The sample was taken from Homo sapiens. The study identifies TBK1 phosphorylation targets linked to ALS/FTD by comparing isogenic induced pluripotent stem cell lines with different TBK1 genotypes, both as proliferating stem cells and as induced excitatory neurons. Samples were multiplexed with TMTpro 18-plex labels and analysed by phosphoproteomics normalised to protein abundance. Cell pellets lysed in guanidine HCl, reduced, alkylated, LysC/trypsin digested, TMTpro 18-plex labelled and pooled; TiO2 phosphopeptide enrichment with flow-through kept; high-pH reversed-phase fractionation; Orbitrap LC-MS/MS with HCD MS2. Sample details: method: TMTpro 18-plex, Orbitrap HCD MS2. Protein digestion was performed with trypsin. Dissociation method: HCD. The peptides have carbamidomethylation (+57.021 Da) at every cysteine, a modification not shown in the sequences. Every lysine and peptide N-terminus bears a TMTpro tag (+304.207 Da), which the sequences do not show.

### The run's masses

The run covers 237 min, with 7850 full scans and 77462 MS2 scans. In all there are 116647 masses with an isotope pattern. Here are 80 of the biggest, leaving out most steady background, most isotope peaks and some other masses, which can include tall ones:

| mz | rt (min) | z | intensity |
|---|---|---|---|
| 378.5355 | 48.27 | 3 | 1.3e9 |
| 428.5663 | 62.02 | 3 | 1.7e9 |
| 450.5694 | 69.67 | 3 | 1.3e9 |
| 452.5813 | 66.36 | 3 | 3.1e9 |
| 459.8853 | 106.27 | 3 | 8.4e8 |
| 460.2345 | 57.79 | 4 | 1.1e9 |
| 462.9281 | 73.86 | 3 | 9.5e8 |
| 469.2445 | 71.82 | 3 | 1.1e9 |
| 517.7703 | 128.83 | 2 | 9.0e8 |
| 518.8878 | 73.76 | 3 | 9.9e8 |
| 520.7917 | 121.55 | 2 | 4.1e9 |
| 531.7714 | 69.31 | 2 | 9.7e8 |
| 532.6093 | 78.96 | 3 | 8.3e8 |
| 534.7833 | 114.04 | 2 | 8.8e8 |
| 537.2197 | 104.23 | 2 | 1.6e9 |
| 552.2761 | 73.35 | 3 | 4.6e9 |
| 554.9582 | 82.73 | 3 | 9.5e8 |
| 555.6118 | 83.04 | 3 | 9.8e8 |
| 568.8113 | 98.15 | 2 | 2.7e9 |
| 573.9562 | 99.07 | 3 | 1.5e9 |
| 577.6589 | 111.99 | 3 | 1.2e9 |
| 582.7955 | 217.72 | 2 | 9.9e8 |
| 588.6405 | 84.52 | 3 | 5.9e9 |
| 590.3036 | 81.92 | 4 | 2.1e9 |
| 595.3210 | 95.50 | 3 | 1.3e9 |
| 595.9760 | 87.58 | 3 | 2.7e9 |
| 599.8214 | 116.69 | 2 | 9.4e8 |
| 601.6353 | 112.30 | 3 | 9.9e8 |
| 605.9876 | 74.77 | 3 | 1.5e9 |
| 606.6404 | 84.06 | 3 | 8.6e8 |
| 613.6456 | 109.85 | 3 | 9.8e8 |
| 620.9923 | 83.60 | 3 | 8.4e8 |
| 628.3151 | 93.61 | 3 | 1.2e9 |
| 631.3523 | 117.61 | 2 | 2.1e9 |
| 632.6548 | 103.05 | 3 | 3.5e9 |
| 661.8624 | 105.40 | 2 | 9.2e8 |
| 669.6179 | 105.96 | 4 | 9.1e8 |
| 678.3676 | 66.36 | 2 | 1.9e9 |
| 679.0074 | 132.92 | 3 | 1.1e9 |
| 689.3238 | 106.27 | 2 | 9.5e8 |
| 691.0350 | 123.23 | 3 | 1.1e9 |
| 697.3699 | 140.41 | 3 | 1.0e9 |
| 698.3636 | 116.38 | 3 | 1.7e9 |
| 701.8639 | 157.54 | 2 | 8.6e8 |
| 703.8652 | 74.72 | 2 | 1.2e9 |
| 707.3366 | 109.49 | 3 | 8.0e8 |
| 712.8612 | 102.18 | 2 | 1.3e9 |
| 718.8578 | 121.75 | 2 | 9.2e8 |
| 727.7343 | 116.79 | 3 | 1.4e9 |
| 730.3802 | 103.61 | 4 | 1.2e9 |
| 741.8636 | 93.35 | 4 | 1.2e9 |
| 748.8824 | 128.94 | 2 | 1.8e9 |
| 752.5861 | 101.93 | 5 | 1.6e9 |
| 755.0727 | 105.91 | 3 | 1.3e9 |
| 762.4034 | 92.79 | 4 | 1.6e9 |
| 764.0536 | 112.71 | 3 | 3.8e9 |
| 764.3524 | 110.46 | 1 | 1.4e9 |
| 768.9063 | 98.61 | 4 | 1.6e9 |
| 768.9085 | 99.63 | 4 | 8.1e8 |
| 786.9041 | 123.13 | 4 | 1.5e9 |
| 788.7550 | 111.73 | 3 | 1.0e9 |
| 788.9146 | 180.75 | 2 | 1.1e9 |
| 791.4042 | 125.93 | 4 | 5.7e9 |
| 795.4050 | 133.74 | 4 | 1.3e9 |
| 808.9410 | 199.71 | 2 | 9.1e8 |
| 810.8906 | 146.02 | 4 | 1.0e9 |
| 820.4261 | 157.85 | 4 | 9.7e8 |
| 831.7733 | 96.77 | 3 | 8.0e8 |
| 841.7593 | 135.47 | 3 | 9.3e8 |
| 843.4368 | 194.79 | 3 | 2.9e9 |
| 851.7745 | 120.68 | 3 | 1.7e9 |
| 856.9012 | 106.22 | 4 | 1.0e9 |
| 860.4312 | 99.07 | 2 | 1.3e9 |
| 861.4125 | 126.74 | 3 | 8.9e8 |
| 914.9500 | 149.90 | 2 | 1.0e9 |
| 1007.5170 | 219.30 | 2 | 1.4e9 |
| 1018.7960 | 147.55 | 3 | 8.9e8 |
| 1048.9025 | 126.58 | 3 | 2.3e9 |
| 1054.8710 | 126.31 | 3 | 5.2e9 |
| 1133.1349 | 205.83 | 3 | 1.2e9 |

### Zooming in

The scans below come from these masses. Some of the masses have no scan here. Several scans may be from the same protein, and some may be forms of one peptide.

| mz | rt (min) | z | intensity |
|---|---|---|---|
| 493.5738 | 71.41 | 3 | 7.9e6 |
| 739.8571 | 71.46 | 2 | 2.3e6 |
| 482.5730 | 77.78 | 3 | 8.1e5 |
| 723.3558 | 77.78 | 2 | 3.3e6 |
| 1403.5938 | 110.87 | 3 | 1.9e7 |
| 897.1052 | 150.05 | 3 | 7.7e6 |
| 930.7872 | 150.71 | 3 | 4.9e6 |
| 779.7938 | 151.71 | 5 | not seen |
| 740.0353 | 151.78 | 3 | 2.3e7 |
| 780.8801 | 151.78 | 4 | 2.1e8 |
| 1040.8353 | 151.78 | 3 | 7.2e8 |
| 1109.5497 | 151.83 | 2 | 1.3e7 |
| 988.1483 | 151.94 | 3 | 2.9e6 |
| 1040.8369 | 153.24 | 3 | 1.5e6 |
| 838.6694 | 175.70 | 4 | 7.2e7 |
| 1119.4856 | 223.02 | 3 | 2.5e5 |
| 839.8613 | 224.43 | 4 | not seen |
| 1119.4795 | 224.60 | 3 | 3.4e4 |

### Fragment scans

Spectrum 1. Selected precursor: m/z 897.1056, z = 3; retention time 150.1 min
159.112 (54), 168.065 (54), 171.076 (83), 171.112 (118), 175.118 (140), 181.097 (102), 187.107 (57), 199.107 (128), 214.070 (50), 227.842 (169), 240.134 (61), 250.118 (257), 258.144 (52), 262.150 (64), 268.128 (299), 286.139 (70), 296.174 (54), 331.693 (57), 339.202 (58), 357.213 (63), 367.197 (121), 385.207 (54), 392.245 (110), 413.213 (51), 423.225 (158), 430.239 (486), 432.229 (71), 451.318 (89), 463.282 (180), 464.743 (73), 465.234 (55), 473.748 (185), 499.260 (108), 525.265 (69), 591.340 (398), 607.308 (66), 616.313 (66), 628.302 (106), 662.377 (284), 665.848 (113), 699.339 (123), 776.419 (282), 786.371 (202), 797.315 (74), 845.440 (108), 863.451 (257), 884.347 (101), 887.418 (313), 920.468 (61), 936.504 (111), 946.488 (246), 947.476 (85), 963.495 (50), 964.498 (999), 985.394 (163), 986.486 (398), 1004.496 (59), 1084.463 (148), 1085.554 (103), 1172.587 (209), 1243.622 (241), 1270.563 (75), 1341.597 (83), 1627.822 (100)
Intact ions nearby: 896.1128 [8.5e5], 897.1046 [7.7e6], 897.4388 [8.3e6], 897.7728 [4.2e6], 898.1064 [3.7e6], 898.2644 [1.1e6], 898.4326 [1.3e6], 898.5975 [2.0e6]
Peak assignments:
y1 +R	175.118
y2 +S	262.150
y4 +PA	430.239
y7 +AES[Phospho]	797.315
y8 +S	884.347
y9 +T	985.394
y10 +V	1084.463
y12 +SV	1270.563
y13 +A	1341.597
b1 +S	392.245
b2 +A	463.282
b3 +Q	591.340
b4 +A	662.377
b5 +N	776.419
b6 +S	863.451
b7 +T	964.498
y4-17	413.213
y5-98	499.260
y6-98	628.302
y7-98	699.339
y8-98	786.371
y9-98	887.418
y10-98	986.486
y11-98	1085.554
y12-98	1172.587
y13-98	1243.622
y17-98	1627.822
b6-18	845.440
b7-18	946.488
b7-17	947.476
a7	936.504
internal SV-28	159.112
internal VA	171.112
internal TP-18	181.097
internal SV	187.107
internal TP	199.107
internal SVA-18	240.134
internal SVA	258.144
internal STP-18	268.128
internal STP	286.139
internal VASV	357.213
internal PTSV	385.207
Leading candidate: SAQANSTPTSVASVVTSAES[Phospho]PASR (prob. 0.99)
From: Transcriptional repressor p66-alpha (GATAD2A, Q86YP4)

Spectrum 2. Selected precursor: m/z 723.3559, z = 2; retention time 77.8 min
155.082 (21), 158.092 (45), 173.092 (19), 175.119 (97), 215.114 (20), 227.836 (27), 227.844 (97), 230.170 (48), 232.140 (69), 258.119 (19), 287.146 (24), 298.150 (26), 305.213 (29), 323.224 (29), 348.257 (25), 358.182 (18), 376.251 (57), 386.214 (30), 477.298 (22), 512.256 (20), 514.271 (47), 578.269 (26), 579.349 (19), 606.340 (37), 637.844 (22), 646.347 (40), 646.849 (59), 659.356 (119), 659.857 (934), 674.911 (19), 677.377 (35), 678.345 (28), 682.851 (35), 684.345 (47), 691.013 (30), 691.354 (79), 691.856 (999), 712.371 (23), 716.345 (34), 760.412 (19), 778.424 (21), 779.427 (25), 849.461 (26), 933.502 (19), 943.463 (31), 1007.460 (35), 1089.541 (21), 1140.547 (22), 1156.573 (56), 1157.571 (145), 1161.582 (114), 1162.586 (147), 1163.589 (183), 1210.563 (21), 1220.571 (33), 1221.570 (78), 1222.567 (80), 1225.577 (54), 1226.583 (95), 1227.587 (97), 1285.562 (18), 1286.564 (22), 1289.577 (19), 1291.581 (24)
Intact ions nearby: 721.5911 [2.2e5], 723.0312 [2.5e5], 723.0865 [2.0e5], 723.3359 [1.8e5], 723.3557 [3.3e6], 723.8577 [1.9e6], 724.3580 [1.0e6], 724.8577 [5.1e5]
Peak assignments:
y1 +R	175.119
y2 +G	232.140
b1 +A	376.251
b2 +T	477.298
b3 +E	606.340
b4 +A	677.377
b5 +T	778.424
b6 +A	849.461
y1-17	158.092
y2-17	215.114
y4-64	386.214
b5-18	760.412
a1	348.257
p-64^2+	691.354
whole tag	305.213
Leading candidate: ATEATAM[Oxidation]AM[Oxidation]GR (prob. 0.90)
From: Transcriptional repressor p66-alpha (GATAD2A, Q86YP4)

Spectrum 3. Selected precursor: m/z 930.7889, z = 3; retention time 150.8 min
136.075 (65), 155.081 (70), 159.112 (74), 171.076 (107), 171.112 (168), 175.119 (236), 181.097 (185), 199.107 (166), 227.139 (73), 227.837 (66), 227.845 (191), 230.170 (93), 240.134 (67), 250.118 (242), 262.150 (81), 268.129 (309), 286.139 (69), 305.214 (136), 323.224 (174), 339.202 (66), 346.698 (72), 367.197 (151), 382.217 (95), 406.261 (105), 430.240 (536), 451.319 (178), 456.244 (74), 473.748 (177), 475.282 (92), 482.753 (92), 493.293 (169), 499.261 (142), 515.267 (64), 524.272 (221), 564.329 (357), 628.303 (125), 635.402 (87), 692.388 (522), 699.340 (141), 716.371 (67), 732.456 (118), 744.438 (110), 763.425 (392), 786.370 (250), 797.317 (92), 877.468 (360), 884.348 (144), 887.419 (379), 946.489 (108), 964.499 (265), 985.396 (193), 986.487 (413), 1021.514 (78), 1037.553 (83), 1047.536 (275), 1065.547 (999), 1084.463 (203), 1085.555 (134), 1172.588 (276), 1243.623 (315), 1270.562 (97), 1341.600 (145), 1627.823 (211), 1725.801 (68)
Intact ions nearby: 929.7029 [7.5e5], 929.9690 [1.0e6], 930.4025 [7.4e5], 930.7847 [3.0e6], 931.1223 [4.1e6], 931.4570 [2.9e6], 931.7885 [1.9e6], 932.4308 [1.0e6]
Compared with scan 1, the neutral mass is about 101.05 Da heavier. The peaks in common include that scan's y2, y4, y7, y8, y9, y10, y12 and y13. Moved by the same mass: that scan's b1 to 493.293 (b2 here), b2 to 564.329 (b3 here), b3 to 692.388 (b4 here), b4 to 763.425 (b5 here), b5 to 877.468 (b6 here).
Peak assignments:
y1 +R	175.119
y2 +S	262.150
y4 +PA	430.240
y7 +AES[Phospho]	797.317
y8 +S	884.348
y9 +T	985.396
y10 +V	1084.463
y12 +SV	1270.562
y13 +A	1341.600
y17	1725.801
b1 +T	406.261
b2 +S	493.293
b3 +A	564.329
b4 +Q	692.388
b5 +A	763.425
b6 +N	877.468
b7 +S	964.499
b8 +T	1065.547
y5-98	499.261
y6-98	628.303
y7-98	699.340
y8-98	786.370
y9-98	887.419
y10-98	986.487
y11-98	1085.555
y12-98	1172.588
y13-98	1243.623
y17-98	1627.823
b2-18	475.282
b7-18	946.489
b8-18	1047.536
a8	1037.553
internal VA	171.112
internal TP-18	181.097
internal TP	199.107
internal STP-18	268.129
internal STP	286.139
internal PTSVA	456.244
whole tag	305.214
Leading candidate: TSAQANSTPTSVASVVTSAES[Phospho]PASR (prob. 0.99)
From: Transcriptional repressor p66-alpha (GATAD2A, Q86YP4)

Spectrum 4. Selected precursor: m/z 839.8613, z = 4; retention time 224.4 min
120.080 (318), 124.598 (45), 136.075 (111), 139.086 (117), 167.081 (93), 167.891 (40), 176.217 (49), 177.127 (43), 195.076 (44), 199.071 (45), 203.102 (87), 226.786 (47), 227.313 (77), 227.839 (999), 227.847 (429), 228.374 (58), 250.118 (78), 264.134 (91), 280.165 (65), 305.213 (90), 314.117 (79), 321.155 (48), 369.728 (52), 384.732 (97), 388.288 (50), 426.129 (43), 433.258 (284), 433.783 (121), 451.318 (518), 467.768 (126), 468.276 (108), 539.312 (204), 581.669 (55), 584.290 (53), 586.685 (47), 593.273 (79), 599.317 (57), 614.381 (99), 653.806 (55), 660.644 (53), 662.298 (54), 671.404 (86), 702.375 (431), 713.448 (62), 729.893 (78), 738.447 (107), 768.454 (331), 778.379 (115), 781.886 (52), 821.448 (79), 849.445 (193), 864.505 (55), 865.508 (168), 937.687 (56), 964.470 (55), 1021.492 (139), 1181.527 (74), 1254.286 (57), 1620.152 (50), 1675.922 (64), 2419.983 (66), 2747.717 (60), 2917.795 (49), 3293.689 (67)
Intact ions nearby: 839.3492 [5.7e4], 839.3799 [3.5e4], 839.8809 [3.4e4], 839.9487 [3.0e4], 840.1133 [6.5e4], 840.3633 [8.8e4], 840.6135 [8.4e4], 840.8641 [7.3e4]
Peak assignments:
y1 +K	451.318
y2 +Y	614.381
y3 +G	671.404
y4 +P	768.454
y4^2+	384.732
y5 +P	865.508
y5^2+	433.258
b1 +Y	468.276
b2 +A	539.312
b3 +Y	702.375
b4 +F	849.445
y6-98^2+	467.768
y11-98^2+	778.379
a4	821.448
imm F	120.080
imm Y	136.075
whole tag	305.213
Leading candidate: YAYFNGCSS[Phospho]PTAPLS[Phospho]PM[Oxidation]S[Phospho]PPGYK (prob. 0.70); YAYFNGCS[Phospho]SPTAPLS[Phospho]PM[Oxidation]S[Phospho]PPGYK (prob. 0.15); YAYFNGCSSPT[Phospho]APLS[Phospho]PM[Oxidation]S[Phospho]PPGYK (prob. 0.05)
The peaks do not settle the modification site.
From: Gap junction alpha-1 protein (GJA1, P17302)

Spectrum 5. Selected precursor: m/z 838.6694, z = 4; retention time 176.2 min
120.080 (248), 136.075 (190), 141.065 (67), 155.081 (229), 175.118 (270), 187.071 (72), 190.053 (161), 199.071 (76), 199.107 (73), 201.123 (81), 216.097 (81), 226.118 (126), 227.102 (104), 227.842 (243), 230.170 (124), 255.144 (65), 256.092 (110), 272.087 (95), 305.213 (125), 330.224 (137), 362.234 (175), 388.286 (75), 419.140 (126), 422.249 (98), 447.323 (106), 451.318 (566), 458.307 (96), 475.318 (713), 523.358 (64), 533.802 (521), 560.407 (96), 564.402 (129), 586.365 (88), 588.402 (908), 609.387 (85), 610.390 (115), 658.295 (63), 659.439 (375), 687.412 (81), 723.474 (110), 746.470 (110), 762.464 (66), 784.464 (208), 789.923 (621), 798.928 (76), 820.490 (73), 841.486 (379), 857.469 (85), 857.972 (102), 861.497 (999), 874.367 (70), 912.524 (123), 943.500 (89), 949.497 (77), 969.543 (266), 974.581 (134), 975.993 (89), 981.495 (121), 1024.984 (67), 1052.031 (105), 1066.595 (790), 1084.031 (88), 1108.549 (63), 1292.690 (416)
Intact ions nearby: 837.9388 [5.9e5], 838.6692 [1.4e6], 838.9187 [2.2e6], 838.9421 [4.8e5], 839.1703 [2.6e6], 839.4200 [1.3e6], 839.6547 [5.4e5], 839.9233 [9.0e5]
Peak assignments:
y1 +R	175.118
y4 +GLL	458.307
y5 +Q	586.365
y6 +T	687.412
y7 +P	784.464
y8 +G	841.486
y9 +A	912.524
y10 +G	969.543
y11 +P	1066.595
y11^2+	533.802
y13 +PE	1292.690
b1 +G	362.234
b2 +L	475.318
b3 +L	588.402
b4 +A	659.439
b5 +S	746.470
b6 +D	861.497
b7 +L	974.581
b16-98^2+	981.495
a2	447.323
a3	560.407
internal PG	155.081
internal PT	199.107
internal NT	216.097
internal PGA	226.118
internal PE	227.102
whole tag	305.213
Leading candidate: GLLASDLNTDGDM[Oxidation]RVT[Phospho]PEPGAGPTQGLLR (prob. 0.60); GLLASDLNT[Phospho]DGDM[Oxidation]RVTPEPGAGPTQGLLR (prob. 0.35)
The peaks do not settle the modification site.
From: Transcriptional repressor p66-alpha (GATAD2A, Q86YP4)

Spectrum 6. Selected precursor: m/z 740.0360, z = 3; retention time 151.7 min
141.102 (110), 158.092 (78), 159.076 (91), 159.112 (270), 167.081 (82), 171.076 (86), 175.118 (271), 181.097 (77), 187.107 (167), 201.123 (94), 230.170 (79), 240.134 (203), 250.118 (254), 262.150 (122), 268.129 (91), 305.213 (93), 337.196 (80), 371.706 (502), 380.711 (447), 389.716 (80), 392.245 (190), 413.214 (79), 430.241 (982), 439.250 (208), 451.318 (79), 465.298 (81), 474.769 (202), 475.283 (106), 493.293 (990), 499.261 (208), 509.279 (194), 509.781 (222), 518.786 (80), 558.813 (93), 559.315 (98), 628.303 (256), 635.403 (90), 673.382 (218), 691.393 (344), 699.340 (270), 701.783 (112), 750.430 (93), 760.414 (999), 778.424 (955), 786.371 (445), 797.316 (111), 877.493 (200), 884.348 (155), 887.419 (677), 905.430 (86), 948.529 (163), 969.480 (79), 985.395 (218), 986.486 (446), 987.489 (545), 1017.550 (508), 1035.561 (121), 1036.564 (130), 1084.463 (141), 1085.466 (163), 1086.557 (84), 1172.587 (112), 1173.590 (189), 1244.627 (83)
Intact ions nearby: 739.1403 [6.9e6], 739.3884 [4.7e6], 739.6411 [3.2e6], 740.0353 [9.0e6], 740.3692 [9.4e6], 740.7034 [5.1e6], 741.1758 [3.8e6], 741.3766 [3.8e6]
Relative to scan 1, the neutral mass is about 471.21 Da lighter. Recurring here: scan 1's b1, y1, y2, y4, y7, y8, y9 and y10. Moved by the same mass: that scan's b7 to 493.293 (b2 here).
Peak assignments:
y1 +R	175.118
y2 +S	262.150
y4 +PA	430.241
y7 +AES[Phospho]	797.316
y8 +S	884.348
y9 +T	985.395
y10 +V	1084.463
b1 +S	392.245
b2 +T	493.293
b4 +PT	691.393
b5 +S	778.424
b6 +V	877.493
b7 +A	948.529
b8 +S	1035.561
y1-17	158.092
y4-17	413.214
y5-98	499.261
y6-98	628.303
y7-98	699.340
y8-98	786.371
y9-98	887.419
y10-98	986.486
y12-98	1172.587
b2-18	475.283
b4-18	673.382
b5-18	760.414
b8-18	1017.550
a2	465.298
a5	750.430
internal AS	159.076
internal SV-28	159.112
internal SV	187.107
internal VT	201.123
whole tag	305.213
y10-98 isotope	987.489
b8 isotope	1036.564
y10 isotope	1085.466
Leading candidate: STPTSVASVVTSAES[Phospho]PASR (prob. 0.99)
From: Transcriptional repressor p66-alpha (GATAD2A, Q86YP4)

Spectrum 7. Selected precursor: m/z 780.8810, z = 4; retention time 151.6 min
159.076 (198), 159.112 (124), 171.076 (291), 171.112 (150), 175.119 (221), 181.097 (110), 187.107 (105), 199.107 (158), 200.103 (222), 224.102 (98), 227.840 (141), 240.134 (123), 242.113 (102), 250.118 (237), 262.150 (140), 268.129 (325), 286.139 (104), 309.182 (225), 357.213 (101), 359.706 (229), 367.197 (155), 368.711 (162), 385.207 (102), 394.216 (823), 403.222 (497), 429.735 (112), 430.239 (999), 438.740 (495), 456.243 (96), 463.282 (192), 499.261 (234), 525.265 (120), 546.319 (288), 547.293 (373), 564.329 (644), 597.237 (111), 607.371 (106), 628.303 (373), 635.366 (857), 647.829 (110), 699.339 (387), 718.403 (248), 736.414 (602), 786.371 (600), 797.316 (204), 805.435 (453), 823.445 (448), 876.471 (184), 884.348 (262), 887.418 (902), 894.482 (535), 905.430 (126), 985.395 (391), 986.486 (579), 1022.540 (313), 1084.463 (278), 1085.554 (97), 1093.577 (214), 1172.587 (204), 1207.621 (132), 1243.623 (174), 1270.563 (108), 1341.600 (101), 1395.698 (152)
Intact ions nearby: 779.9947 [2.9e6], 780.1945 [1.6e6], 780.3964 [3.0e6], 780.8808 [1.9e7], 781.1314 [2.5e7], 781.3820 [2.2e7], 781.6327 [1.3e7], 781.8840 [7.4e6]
Against scan 3, this peptide measures about 330.15 Da heavier. Shared peaks include scan 3's y2, y4, y7, y8, y9, y10, y12 and y13. Shifted by that mass: that scan's b1 to 736.414 (b5 here), b2 to 823.445 (b6 here), b3 to 894.482 (b7 here), b4 to 1022.540 (b8 here), b5 to 1093.577 (b9 here).
Peak assignments:
y1 +R	175.119
y2 +S	262.150
y4 +PA	430.239
y5 +S[Phospho]	597.237
y7 +AE	797.316
y8 +S	884.348
y9 +T	985.395
y10 +V	1084.463
y12 +SV	1270.563
y13 +A	1341.600
b2 +GT	463.282
b3 +T	564.329
b4 +A	635.366
b5 +T	736.414
b6 +S	823.445
b7 +A	894.482
b8 +Q	1022.540
b9 +A	1093.577
b10 +N	1207.621
b12 +ST	1395.698
y5-98	499.261
y6-98	628.303
y7-98	699.339
y8-98	786.371
y9-98	887.418
y10-98	986.486
y11-98	1085.554
y12-98	1172.587
y13-98	1243.623
b3-18	546.319
b5-18	718.403
b6-18	805.435
b7-18	876.471
a4	607.371
internal SA	159.076
internal SV-28	159.112
internal VA	171.112
internal TP-18	181.097
internal SV	187.107
internal TP	199.107
internal AQ	200.103
internal STP-18	268.129
internal STP	286.139
internal VASV	357.213
internal PTSV	385.207
internal PTSVA	456.243
Leading candidate: GTTATSAQANSTPTSVASVVTSAES[Phospho]PASR (prob. 0.99)
From: Transcriptional repressor p66-alpha (GATAD2A, Q86YP4)

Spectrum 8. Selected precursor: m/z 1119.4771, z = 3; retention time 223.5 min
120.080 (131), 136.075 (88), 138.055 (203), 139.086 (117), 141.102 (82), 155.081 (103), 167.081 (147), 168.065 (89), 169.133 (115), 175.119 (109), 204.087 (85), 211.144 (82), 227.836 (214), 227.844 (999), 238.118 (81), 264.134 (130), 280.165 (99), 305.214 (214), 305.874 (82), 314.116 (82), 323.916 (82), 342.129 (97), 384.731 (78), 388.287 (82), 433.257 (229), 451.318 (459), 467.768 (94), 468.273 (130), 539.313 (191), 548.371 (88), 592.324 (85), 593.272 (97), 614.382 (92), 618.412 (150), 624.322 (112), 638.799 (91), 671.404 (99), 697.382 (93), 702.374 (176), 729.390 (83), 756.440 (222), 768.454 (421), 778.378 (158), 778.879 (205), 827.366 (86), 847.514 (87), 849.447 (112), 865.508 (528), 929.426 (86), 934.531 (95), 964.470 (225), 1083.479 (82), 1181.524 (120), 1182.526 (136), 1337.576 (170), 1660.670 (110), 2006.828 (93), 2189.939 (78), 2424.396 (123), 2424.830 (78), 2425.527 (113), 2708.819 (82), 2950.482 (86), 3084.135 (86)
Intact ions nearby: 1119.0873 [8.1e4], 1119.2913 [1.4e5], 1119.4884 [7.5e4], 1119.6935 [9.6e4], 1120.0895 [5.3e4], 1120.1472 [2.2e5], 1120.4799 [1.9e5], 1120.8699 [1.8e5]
Peak assignments:
y1 +K	451.318
y2 +Y	614.382
y3 +G	671.404
y4 +P	768.454
y4^2+	384.731
y5 +P	865.508
y5^2+	433.257
y8^2+ +PM[Oxidation]S[Phospho]	638.799
y11^2+ +PLS[Phospho]	827.366
b1 +Y	468.273
b2 +A	539.313
b3 +Y	702.374
b4 +F	849.447
y6-98	934.531
y6-98^2+	467.768
y11-98^2+	778.378
imm F	120.080
imm Y	136.075
whole tag	305.214
y11-98^2+ isotope	778.879
Leading candidate: YAYFNGCSS[Phospho]PTAPLS[Phospho]PM[Oxidation]S[Phospho]PPGYK (prob. 0.50); YAYFNGCSSPT[Phospho]APLS[Phospho]PM[Oxidation]S[Phospho]PPGYK (prob. 0.25); YAYFNGCS[Phospho]SPTAPLS[Phospho]PM[Oxidation]S[Phospho]PPGYK (prob. 0.15)
The peaks do not settle the modification site.
From: Gap junction alpha-1 protein (GJA1, P17302)

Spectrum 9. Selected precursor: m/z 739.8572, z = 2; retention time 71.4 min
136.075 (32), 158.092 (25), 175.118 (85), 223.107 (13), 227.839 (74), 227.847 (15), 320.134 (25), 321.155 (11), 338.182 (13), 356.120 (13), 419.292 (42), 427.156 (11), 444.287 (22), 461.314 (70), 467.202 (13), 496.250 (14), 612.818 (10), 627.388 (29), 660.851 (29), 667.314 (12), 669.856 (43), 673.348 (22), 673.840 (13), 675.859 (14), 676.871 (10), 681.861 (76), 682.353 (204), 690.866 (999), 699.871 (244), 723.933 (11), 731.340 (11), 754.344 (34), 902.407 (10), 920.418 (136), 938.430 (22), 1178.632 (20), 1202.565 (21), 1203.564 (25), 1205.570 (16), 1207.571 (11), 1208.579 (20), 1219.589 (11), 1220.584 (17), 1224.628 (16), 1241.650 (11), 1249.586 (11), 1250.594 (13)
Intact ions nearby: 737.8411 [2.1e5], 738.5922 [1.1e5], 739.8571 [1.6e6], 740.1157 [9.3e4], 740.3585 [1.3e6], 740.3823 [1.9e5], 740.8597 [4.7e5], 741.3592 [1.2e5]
Peak assignments:
y1 +R	175.118
y2 +Y	338.182
y4 +AS	496.250
y6 +GN	667.314
y7 +S	754.344
b1 +R	461.314
y1-17	158.092
y2-17	321.155
y9-98	920.418
b3-98	627.388
p-98^2+	690.866
p-17^2+	731.340
imm Y	136.075
Leading candidate: RPS[Phospho]SGNASYR (prob. 0.95)
From: Isoform 6 of Dystonin (DST, Q03001-11)

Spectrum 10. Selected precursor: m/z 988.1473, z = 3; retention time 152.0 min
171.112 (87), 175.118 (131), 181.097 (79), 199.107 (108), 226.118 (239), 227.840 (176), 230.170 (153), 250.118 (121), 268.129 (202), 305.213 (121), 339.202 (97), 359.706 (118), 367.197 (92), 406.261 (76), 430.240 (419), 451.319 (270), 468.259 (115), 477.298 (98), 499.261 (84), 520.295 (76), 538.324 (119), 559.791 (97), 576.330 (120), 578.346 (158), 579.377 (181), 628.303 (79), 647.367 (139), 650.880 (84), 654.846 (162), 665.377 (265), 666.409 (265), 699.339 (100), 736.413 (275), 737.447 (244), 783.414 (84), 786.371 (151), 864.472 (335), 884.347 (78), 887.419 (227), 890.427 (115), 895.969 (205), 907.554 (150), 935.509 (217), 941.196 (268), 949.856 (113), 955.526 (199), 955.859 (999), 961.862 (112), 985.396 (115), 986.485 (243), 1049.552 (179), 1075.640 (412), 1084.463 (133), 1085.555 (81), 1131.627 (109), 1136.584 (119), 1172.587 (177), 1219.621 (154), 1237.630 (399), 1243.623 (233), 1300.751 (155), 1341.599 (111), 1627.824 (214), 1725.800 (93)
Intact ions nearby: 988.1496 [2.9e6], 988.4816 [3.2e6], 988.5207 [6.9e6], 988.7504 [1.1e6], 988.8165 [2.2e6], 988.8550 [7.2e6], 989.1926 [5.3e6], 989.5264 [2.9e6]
Compared with scan 7, the neutral mass is about 158.07 Da lighter. The peaks in common include scan 7's y1, y4, y8, y9, y10 and y13. Moved by the same mass: scan 7's b3 to 406.261 (b1 here), b4 to 477.298 (b2 here), b5 to 578.346 (b3 here), b6 to 665.377 (b4 here), b7 to 736.413 (b5 here).
Peak assignments:
y1 +R	175.118
y4 +PAS	430.240
y8	884.347
y9 +T	985.396
y10 +V	1084.463
y13 +ASV	1341.599
y17	1725.800
b1 +T	406.261
b2 +A	477.298
b3 +T	578.346
b4 +S	665.377
b5 +A	736.413
b6 +Q	864.472
b7 +A	935.509
b8 +N	1049.552
b9 +S	1136.584
b10 +T	1237.630
y5-98	499.261
y6-98	628.303
y7-98	699.339
y8-98	786.371
y9-98	887.419
y10-98	986.485
y11-98	1085.555
y12-98	1172.587
y13-98	1243.623
y17-98	1627.824
b4-18	647.367
b10-18	1219.621
internal VA	171.112
internal TP-18	181.097
internal TP	199.107
whole tag	305.213
Leading candidate: TATSAQANSTPTSVASVVTSAES[Phospho]PASR (prob. 0.99)
From: Transcriptional repressor p66-alpha (GATAD2A, Q86YP4)

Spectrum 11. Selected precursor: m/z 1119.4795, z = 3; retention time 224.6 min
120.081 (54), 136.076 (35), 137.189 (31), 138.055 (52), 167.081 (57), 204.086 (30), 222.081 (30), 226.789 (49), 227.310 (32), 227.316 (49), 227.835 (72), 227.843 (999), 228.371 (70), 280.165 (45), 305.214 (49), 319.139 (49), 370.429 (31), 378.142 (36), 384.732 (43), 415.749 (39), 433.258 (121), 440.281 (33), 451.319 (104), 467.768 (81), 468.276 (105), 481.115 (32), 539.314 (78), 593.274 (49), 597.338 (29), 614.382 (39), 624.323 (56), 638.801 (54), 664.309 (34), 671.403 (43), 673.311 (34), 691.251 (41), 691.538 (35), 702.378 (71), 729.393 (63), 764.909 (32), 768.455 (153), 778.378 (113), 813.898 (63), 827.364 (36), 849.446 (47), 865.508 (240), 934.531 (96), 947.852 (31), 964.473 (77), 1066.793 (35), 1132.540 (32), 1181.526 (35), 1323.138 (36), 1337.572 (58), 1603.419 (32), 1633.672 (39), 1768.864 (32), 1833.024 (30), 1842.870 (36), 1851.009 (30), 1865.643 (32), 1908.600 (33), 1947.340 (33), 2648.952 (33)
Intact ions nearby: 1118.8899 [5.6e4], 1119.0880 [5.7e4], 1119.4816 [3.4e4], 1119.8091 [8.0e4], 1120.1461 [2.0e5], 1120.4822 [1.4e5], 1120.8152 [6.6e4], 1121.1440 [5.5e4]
Peak assignments:
y1 +K	451.319
y2 +Y	614.382
y3 +G	671.403
y4 +P	768.455
y4^2+	384.732
y5 +P	865.508
y5^2+	433.258
y8^2+ +PM[Oxidation]S[Phospho]	638.801
y11^2+ +PLS[Phospho]	827.364
b1 +Y	468.276
b2 +A	539.314
b3 +Y	702.378
b4 +F	849.446
y6-98	934.531
y6-98^2+	467.768
y9-98^2+	673.311
y11-98^2+	778.378
y12-98^2+	813.898
a1	440.281
internal FNG	319.139
internal PLS[Phospho]	378.142
imm F	120.081
imm Y	136.076
whole tag	305.214
Leading candidate: YAYFNGCSS[Phospho]PTAPLS[Phospho]PM[Oxidation]S[Phospho]PPGYK (prob. 0.60); YAYFNGCSSPT[Phospho]APLS[Phospho]PM[Oxidation]S[Phospho]PPGYK (prob. 0.20); YAYFNGCS[Phospho]SPTAPLS[Phospho]PM[Oxidation]S[Phospho]PPGYK (prob. 0.15)
The peaks do not settle the modification site.
From: Gap junction alpha-1 protein (GJA1, P17302)

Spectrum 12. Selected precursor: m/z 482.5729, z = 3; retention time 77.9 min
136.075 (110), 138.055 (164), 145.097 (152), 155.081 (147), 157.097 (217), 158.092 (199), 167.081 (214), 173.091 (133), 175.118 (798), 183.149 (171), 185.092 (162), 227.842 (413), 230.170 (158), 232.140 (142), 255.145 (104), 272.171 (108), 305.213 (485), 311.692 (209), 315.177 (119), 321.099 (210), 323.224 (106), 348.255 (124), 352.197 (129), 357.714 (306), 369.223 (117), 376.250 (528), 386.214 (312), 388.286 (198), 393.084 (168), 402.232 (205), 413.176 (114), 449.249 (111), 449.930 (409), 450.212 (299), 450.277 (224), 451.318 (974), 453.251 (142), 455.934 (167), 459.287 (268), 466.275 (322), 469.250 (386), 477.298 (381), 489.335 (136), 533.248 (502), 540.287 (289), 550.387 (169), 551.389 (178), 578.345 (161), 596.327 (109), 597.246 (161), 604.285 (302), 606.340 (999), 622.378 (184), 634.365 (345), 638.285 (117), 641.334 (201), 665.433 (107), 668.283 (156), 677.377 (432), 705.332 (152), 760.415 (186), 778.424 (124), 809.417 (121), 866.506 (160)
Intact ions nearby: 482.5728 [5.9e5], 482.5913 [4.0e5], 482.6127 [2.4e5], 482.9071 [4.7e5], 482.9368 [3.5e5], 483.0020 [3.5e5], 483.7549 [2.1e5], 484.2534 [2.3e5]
Same neutral mass as scan 2, at another charge and at about the same time. Shared peaks include that scan's b1, b2, b3, b4, b5, y1 and y2.
Peak assignments:
y1 +R	175.118
y2 +G	232.140
y4 +AM[Oxidation]	450.212
y5 +M[Oxidation]	597.246
y6 +A	668.283
b1 +A	376.250
b2 +T	477.298
b3 +E	606.340
b4 +A	677.377
b5 +T	778.424
y1-17	158.092
y3-64	315.177
y4-64	386.214
y5-64	533.248
y6-64	604.285
y7-64	705.332
b2-18	459.287
b5-18	760.415
a1	348.255
a3	578.345
whole tag	305.213
Leading candidate: ATEATAM[Oxidation]AM[Oxidation]GR (prob. 0.99)
From: Transcriptional repressor p66-alpha (GATAD2A, Q86YP4)

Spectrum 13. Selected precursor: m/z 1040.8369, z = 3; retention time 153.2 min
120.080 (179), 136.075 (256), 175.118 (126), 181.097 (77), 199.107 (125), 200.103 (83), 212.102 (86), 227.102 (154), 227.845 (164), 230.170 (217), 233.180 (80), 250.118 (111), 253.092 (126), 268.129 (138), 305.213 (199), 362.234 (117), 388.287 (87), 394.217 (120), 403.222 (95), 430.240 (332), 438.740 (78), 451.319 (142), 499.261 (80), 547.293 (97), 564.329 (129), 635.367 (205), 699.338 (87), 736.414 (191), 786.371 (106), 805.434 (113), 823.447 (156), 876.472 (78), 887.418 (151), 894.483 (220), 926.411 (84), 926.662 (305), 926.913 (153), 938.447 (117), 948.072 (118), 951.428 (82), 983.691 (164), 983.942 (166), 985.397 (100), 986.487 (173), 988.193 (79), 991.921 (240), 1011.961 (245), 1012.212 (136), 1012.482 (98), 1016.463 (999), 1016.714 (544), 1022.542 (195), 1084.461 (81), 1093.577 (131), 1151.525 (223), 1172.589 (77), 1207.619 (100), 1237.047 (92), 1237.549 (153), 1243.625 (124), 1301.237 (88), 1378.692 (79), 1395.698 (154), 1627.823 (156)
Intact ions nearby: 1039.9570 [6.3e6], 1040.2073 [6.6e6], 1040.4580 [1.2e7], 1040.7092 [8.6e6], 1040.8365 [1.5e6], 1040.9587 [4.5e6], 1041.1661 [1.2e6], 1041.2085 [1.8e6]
Same neutral mass as scan 7, in a different charge state, but 2 min later. Shared peaks include that scan's b8, b9, b10, b12, y1, y4, y9 and y10.
Peak assignments:
y1 +R	175.118
y4 +PAS	430.240
y9	985.397
y10 +V	1084.461
b1 +G	362.234
b3 +TT	564.329
b4 +A	635.367
b5 +T	736.414
b6 +S	823.447
b7 +A	894.483
b8 +Q	1022.542
b9 +A	1093.577
b10 +N	1207.619
b12 +ST	1395.698
y5-98	499.261
y7-98	699.338
y8-98	786.371
y9-98	887.418
y10-98	986.487
y12-98	1172.589
y13-98	1243.625
y17-98	1627.823
b6-18	805.434
b7-18	876.472
whole tag	305.213
Leading candidate: GTTATSAQANSTPTSVASVVTSAES[Phospho]PASR (prob. 0.98)
From: Transcriptional repressor p66-alpha (GATAD2A, Q86YP4)

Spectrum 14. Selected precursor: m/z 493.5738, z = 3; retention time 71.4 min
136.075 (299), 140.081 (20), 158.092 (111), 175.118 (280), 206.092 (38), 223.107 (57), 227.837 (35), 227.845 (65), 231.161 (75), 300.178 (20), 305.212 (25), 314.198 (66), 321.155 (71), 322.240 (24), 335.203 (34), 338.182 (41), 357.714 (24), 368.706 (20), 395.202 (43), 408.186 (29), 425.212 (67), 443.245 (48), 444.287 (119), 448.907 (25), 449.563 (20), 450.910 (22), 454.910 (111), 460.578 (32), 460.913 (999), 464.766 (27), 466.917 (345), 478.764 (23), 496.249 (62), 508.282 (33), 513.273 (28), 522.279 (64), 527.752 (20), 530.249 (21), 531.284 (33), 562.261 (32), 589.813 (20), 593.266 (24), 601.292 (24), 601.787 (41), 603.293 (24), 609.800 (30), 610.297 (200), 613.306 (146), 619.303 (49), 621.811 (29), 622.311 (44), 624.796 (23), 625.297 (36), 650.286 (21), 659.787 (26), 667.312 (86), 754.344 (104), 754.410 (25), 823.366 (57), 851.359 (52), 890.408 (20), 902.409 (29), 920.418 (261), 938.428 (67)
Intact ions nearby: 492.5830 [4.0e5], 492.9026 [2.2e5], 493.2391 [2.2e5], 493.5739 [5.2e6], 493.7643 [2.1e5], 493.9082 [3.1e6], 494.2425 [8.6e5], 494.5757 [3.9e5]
The same neutral mass as scan 9, at another charge and at about the same time. Recurring here: that scan's y1, y2, y4, y6 and y7.
Peak assignments:
y1 +R	175.118
y2 +Y	338.182
y3 +S	425.212
y4 +A	496.249
y5 +N	610.297
y6 +G	667.312
y7 +S	754.344
b1^2+ +R	231.161
b7^2+	527.752
y1-17	158.092
y2-17	321.155
y3-17	408.186
y5-17	593.266
y6-17	650.286
y8-98	823.366
y9-98	920.418
b3-98^2+	314.198
b4-98^2+	357.714
b6-98^2+	443.245
b7-98^2+	478.764
b8-98^2+	522.279
b8-18^2+	562.261
p-98^3+	460.913
imm Y	136.075
whole tag	305.212
Leading candidate: RPS[Phospho]SGNASYR (prob. 0.99)
From: Isoform 6 of Dystonin (DST, Q03001-11)

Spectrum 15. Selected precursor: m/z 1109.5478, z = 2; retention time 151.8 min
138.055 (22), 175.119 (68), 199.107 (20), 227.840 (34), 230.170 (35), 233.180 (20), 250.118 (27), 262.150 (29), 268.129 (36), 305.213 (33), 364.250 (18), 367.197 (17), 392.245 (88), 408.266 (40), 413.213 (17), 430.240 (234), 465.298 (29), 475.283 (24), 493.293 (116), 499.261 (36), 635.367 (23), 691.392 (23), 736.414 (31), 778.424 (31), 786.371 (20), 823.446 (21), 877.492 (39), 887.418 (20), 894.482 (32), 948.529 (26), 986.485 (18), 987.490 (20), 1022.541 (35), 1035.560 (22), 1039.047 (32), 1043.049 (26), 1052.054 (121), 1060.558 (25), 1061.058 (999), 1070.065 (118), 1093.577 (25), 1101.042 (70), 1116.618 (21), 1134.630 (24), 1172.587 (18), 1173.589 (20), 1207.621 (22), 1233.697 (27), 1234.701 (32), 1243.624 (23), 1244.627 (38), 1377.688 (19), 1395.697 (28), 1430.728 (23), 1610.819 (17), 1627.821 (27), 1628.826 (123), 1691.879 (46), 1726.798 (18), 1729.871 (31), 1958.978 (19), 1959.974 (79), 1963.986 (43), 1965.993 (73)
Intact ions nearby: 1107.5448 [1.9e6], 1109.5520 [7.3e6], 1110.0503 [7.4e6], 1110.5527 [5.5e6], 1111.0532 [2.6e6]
Same neutral mass as scan 6, at another charge and at about the same time. Recurring here: that scan's b4, b5, b6, b7, b8, y1, y2 and y4.
Peak assignments:
y1 +R	175.119
y2 +S	262.150
y4 +PA	430.240
b1 +S	392.245
b2 +T	493.293
b4 +PT	691.392
b5 +S	778.424
b6 +V	877.492
b7 +A	948.529
b8 +S	1035.560
b9 +V	1134.630
b10 +V	1233.697
y4-17	413.213
y5-98	499.261
y8-98	786.371
y9-98	887.418
y10-98	986.485
y12-98	1172.587
y13-98	1243.624
y17-98	1627.821
b2-18	475.283
b9-18	1116.618
a1	364.250
a2	465.298
p-98^2+	1060.558
p-17^2+	1101.042
whole tag	305.213
y10-98 isotope	987.490
y12-98 isotope	1173.589
b10 isotope	1234.701
Leading candidate: STPTSVASVVTSAES[Phospho]PASR (prob. 0.95)
From: Transcriptional repressor p66-alpha (GATAD2A, Q86YP4)

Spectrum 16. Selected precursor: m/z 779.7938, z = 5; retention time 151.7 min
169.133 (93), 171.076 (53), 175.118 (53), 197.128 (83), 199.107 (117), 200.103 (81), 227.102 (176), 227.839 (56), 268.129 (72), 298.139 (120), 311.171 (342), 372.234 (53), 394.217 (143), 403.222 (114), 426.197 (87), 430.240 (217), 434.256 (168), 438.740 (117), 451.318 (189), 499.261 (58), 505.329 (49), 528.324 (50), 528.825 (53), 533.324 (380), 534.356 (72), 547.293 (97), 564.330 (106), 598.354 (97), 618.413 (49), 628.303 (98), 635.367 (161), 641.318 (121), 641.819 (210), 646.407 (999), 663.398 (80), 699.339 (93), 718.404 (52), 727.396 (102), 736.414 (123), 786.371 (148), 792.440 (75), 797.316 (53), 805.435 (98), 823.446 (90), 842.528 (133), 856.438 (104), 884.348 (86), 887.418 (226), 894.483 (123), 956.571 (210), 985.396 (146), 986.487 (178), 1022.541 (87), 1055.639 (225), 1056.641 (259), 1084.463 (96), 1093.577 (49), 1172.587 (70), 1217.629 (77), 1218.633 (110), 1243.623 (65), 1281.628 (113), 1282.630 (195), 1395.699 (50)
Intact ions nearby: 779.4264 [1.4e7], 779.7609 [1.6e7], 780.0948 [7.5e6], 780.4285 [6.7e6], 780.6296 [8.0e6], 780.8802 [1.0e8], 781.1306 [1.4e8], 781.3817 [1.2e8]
Peak assignments:
y1 +K	451.318
b3 +GTT	564.330
b4 +A	635.367
b5 +T	736.414
b6 +S	823.446
b7 +A	894.483
b8 +Q	1022.541
b9 +A	1093.577
b12 +NST	1395.699
y2-17	505.329
b5-18	718.404
b6-18	805.435
Leading candidate: GTTATSAQANSTPTSVASVVTSAES[Phospho]PASRQAAAK at M+1 (prob. 0.20); GTTATSAQANSTPTSVAS[Phospho]VVTSAESPASRQ[Deamidated]AAAK (prob. 0.15); GTTATSAQANSTPTS[Phospho]VASVVTSAESPASRQAAAK at M+1 (prob. 0.10); GTTATSAQANSTPTSVAS[Phospho]VVTSAESPASRQAAAK at M+1 (prob. 0.10); anything else (prob. 0.45)
From: Transcriptional repressor p66-alpha (GATAD2A, Q86YP4), if the peptide is right

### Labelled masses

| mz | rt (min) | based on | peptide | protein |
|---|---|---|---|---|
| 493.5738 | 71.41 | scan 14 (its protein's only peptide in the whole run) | RPS[Phospho]SGNASYR | DST (rests on one peptide) |
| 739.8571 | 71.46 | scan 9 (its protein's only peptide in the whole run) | RPS[Phospho]SGNASYR | DST (rests on one peptide) |
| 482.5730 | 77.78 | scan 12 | ATEATAM[Oxidation]AM[Oxidation]GR | GATAD2A |
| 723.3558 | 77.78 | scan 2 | ATEATAM[Oxidation]AM[Oxidation]GR | GATAD2A |
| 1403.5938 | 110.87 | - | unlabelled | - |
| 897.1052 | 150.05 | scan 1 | SAQANSTPTSVASVVTSAES[Phospho]PASR | GATAD2A |
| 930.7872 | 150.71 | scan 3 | TSAQANSTPTSVASVVTSAES[Phospho]PASR | GATAD2A |
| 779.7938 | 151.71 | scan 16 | GTTATSAQANSTPTSVASVVTSAES[Phospho]PASRQAAAK at M+1 (only a guess) | GATAD2A, if the peptide is right |
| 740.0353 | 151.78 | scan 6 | STPTSVASVVTSAES[Phospho]PASR | GATAD2A |
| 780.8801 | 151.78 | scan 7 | GTTATSAQANSTPTSVASVVTSAES[Phospho]PASR | GATAD2A |
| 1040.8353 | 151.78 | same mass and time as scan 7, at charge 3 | GTTATSAQANSTPTSVASVVTSAES[Phospho]PASR | GATAD2A |
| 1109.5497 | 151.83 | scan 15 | STPTSVASVVTSAES[Phospho]PASR | GATAD2A |
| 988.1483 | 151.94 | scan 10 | TATSAQANSTPTSVASVVTSAES[Phospho]PASR | GATAD2A |
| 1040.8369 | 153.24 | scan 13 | GTTATSAQANSTPTSVASVVTSAES[Phospho]PASR | GATAD2A |
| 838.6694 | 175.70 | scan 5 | GLLASDLNTDGDM[Oxidation]RVT[Phospho]PEPGAGPTQGLLR (site uncertain) | GATAD2A |
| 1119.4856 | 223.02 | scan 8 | YAYFNGCSS[Phospho]PTAPLS[Phospho]PM[Oxidation]S[Phospho]PPGYK (site uncertain) | GJA1 |
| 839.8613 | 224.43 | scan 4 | YAYFNGCSS[Phospho]PTAPLS[Phospho]PM[Oxidation]S[Phospho]PPGYK (site uncertain) | GJA1 |
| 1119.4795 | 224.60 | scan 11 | YAYFNGCSS[Phospho]PTAPLS[Phospho]PM[Oxidation]S[Phospho]PPGYK (site uncertain) | GJA1 |

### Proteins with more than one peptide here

- Scans 1, 2, 3, 5, 6, 7, 10, 12, 13 and 15: 7 peptides of Transcriptional repressor p66-alpha (GATAD2A, Q86YP4). These scans cover residues 34-73 and 316-344 of its 633 residues. Scan 16 may belong here too.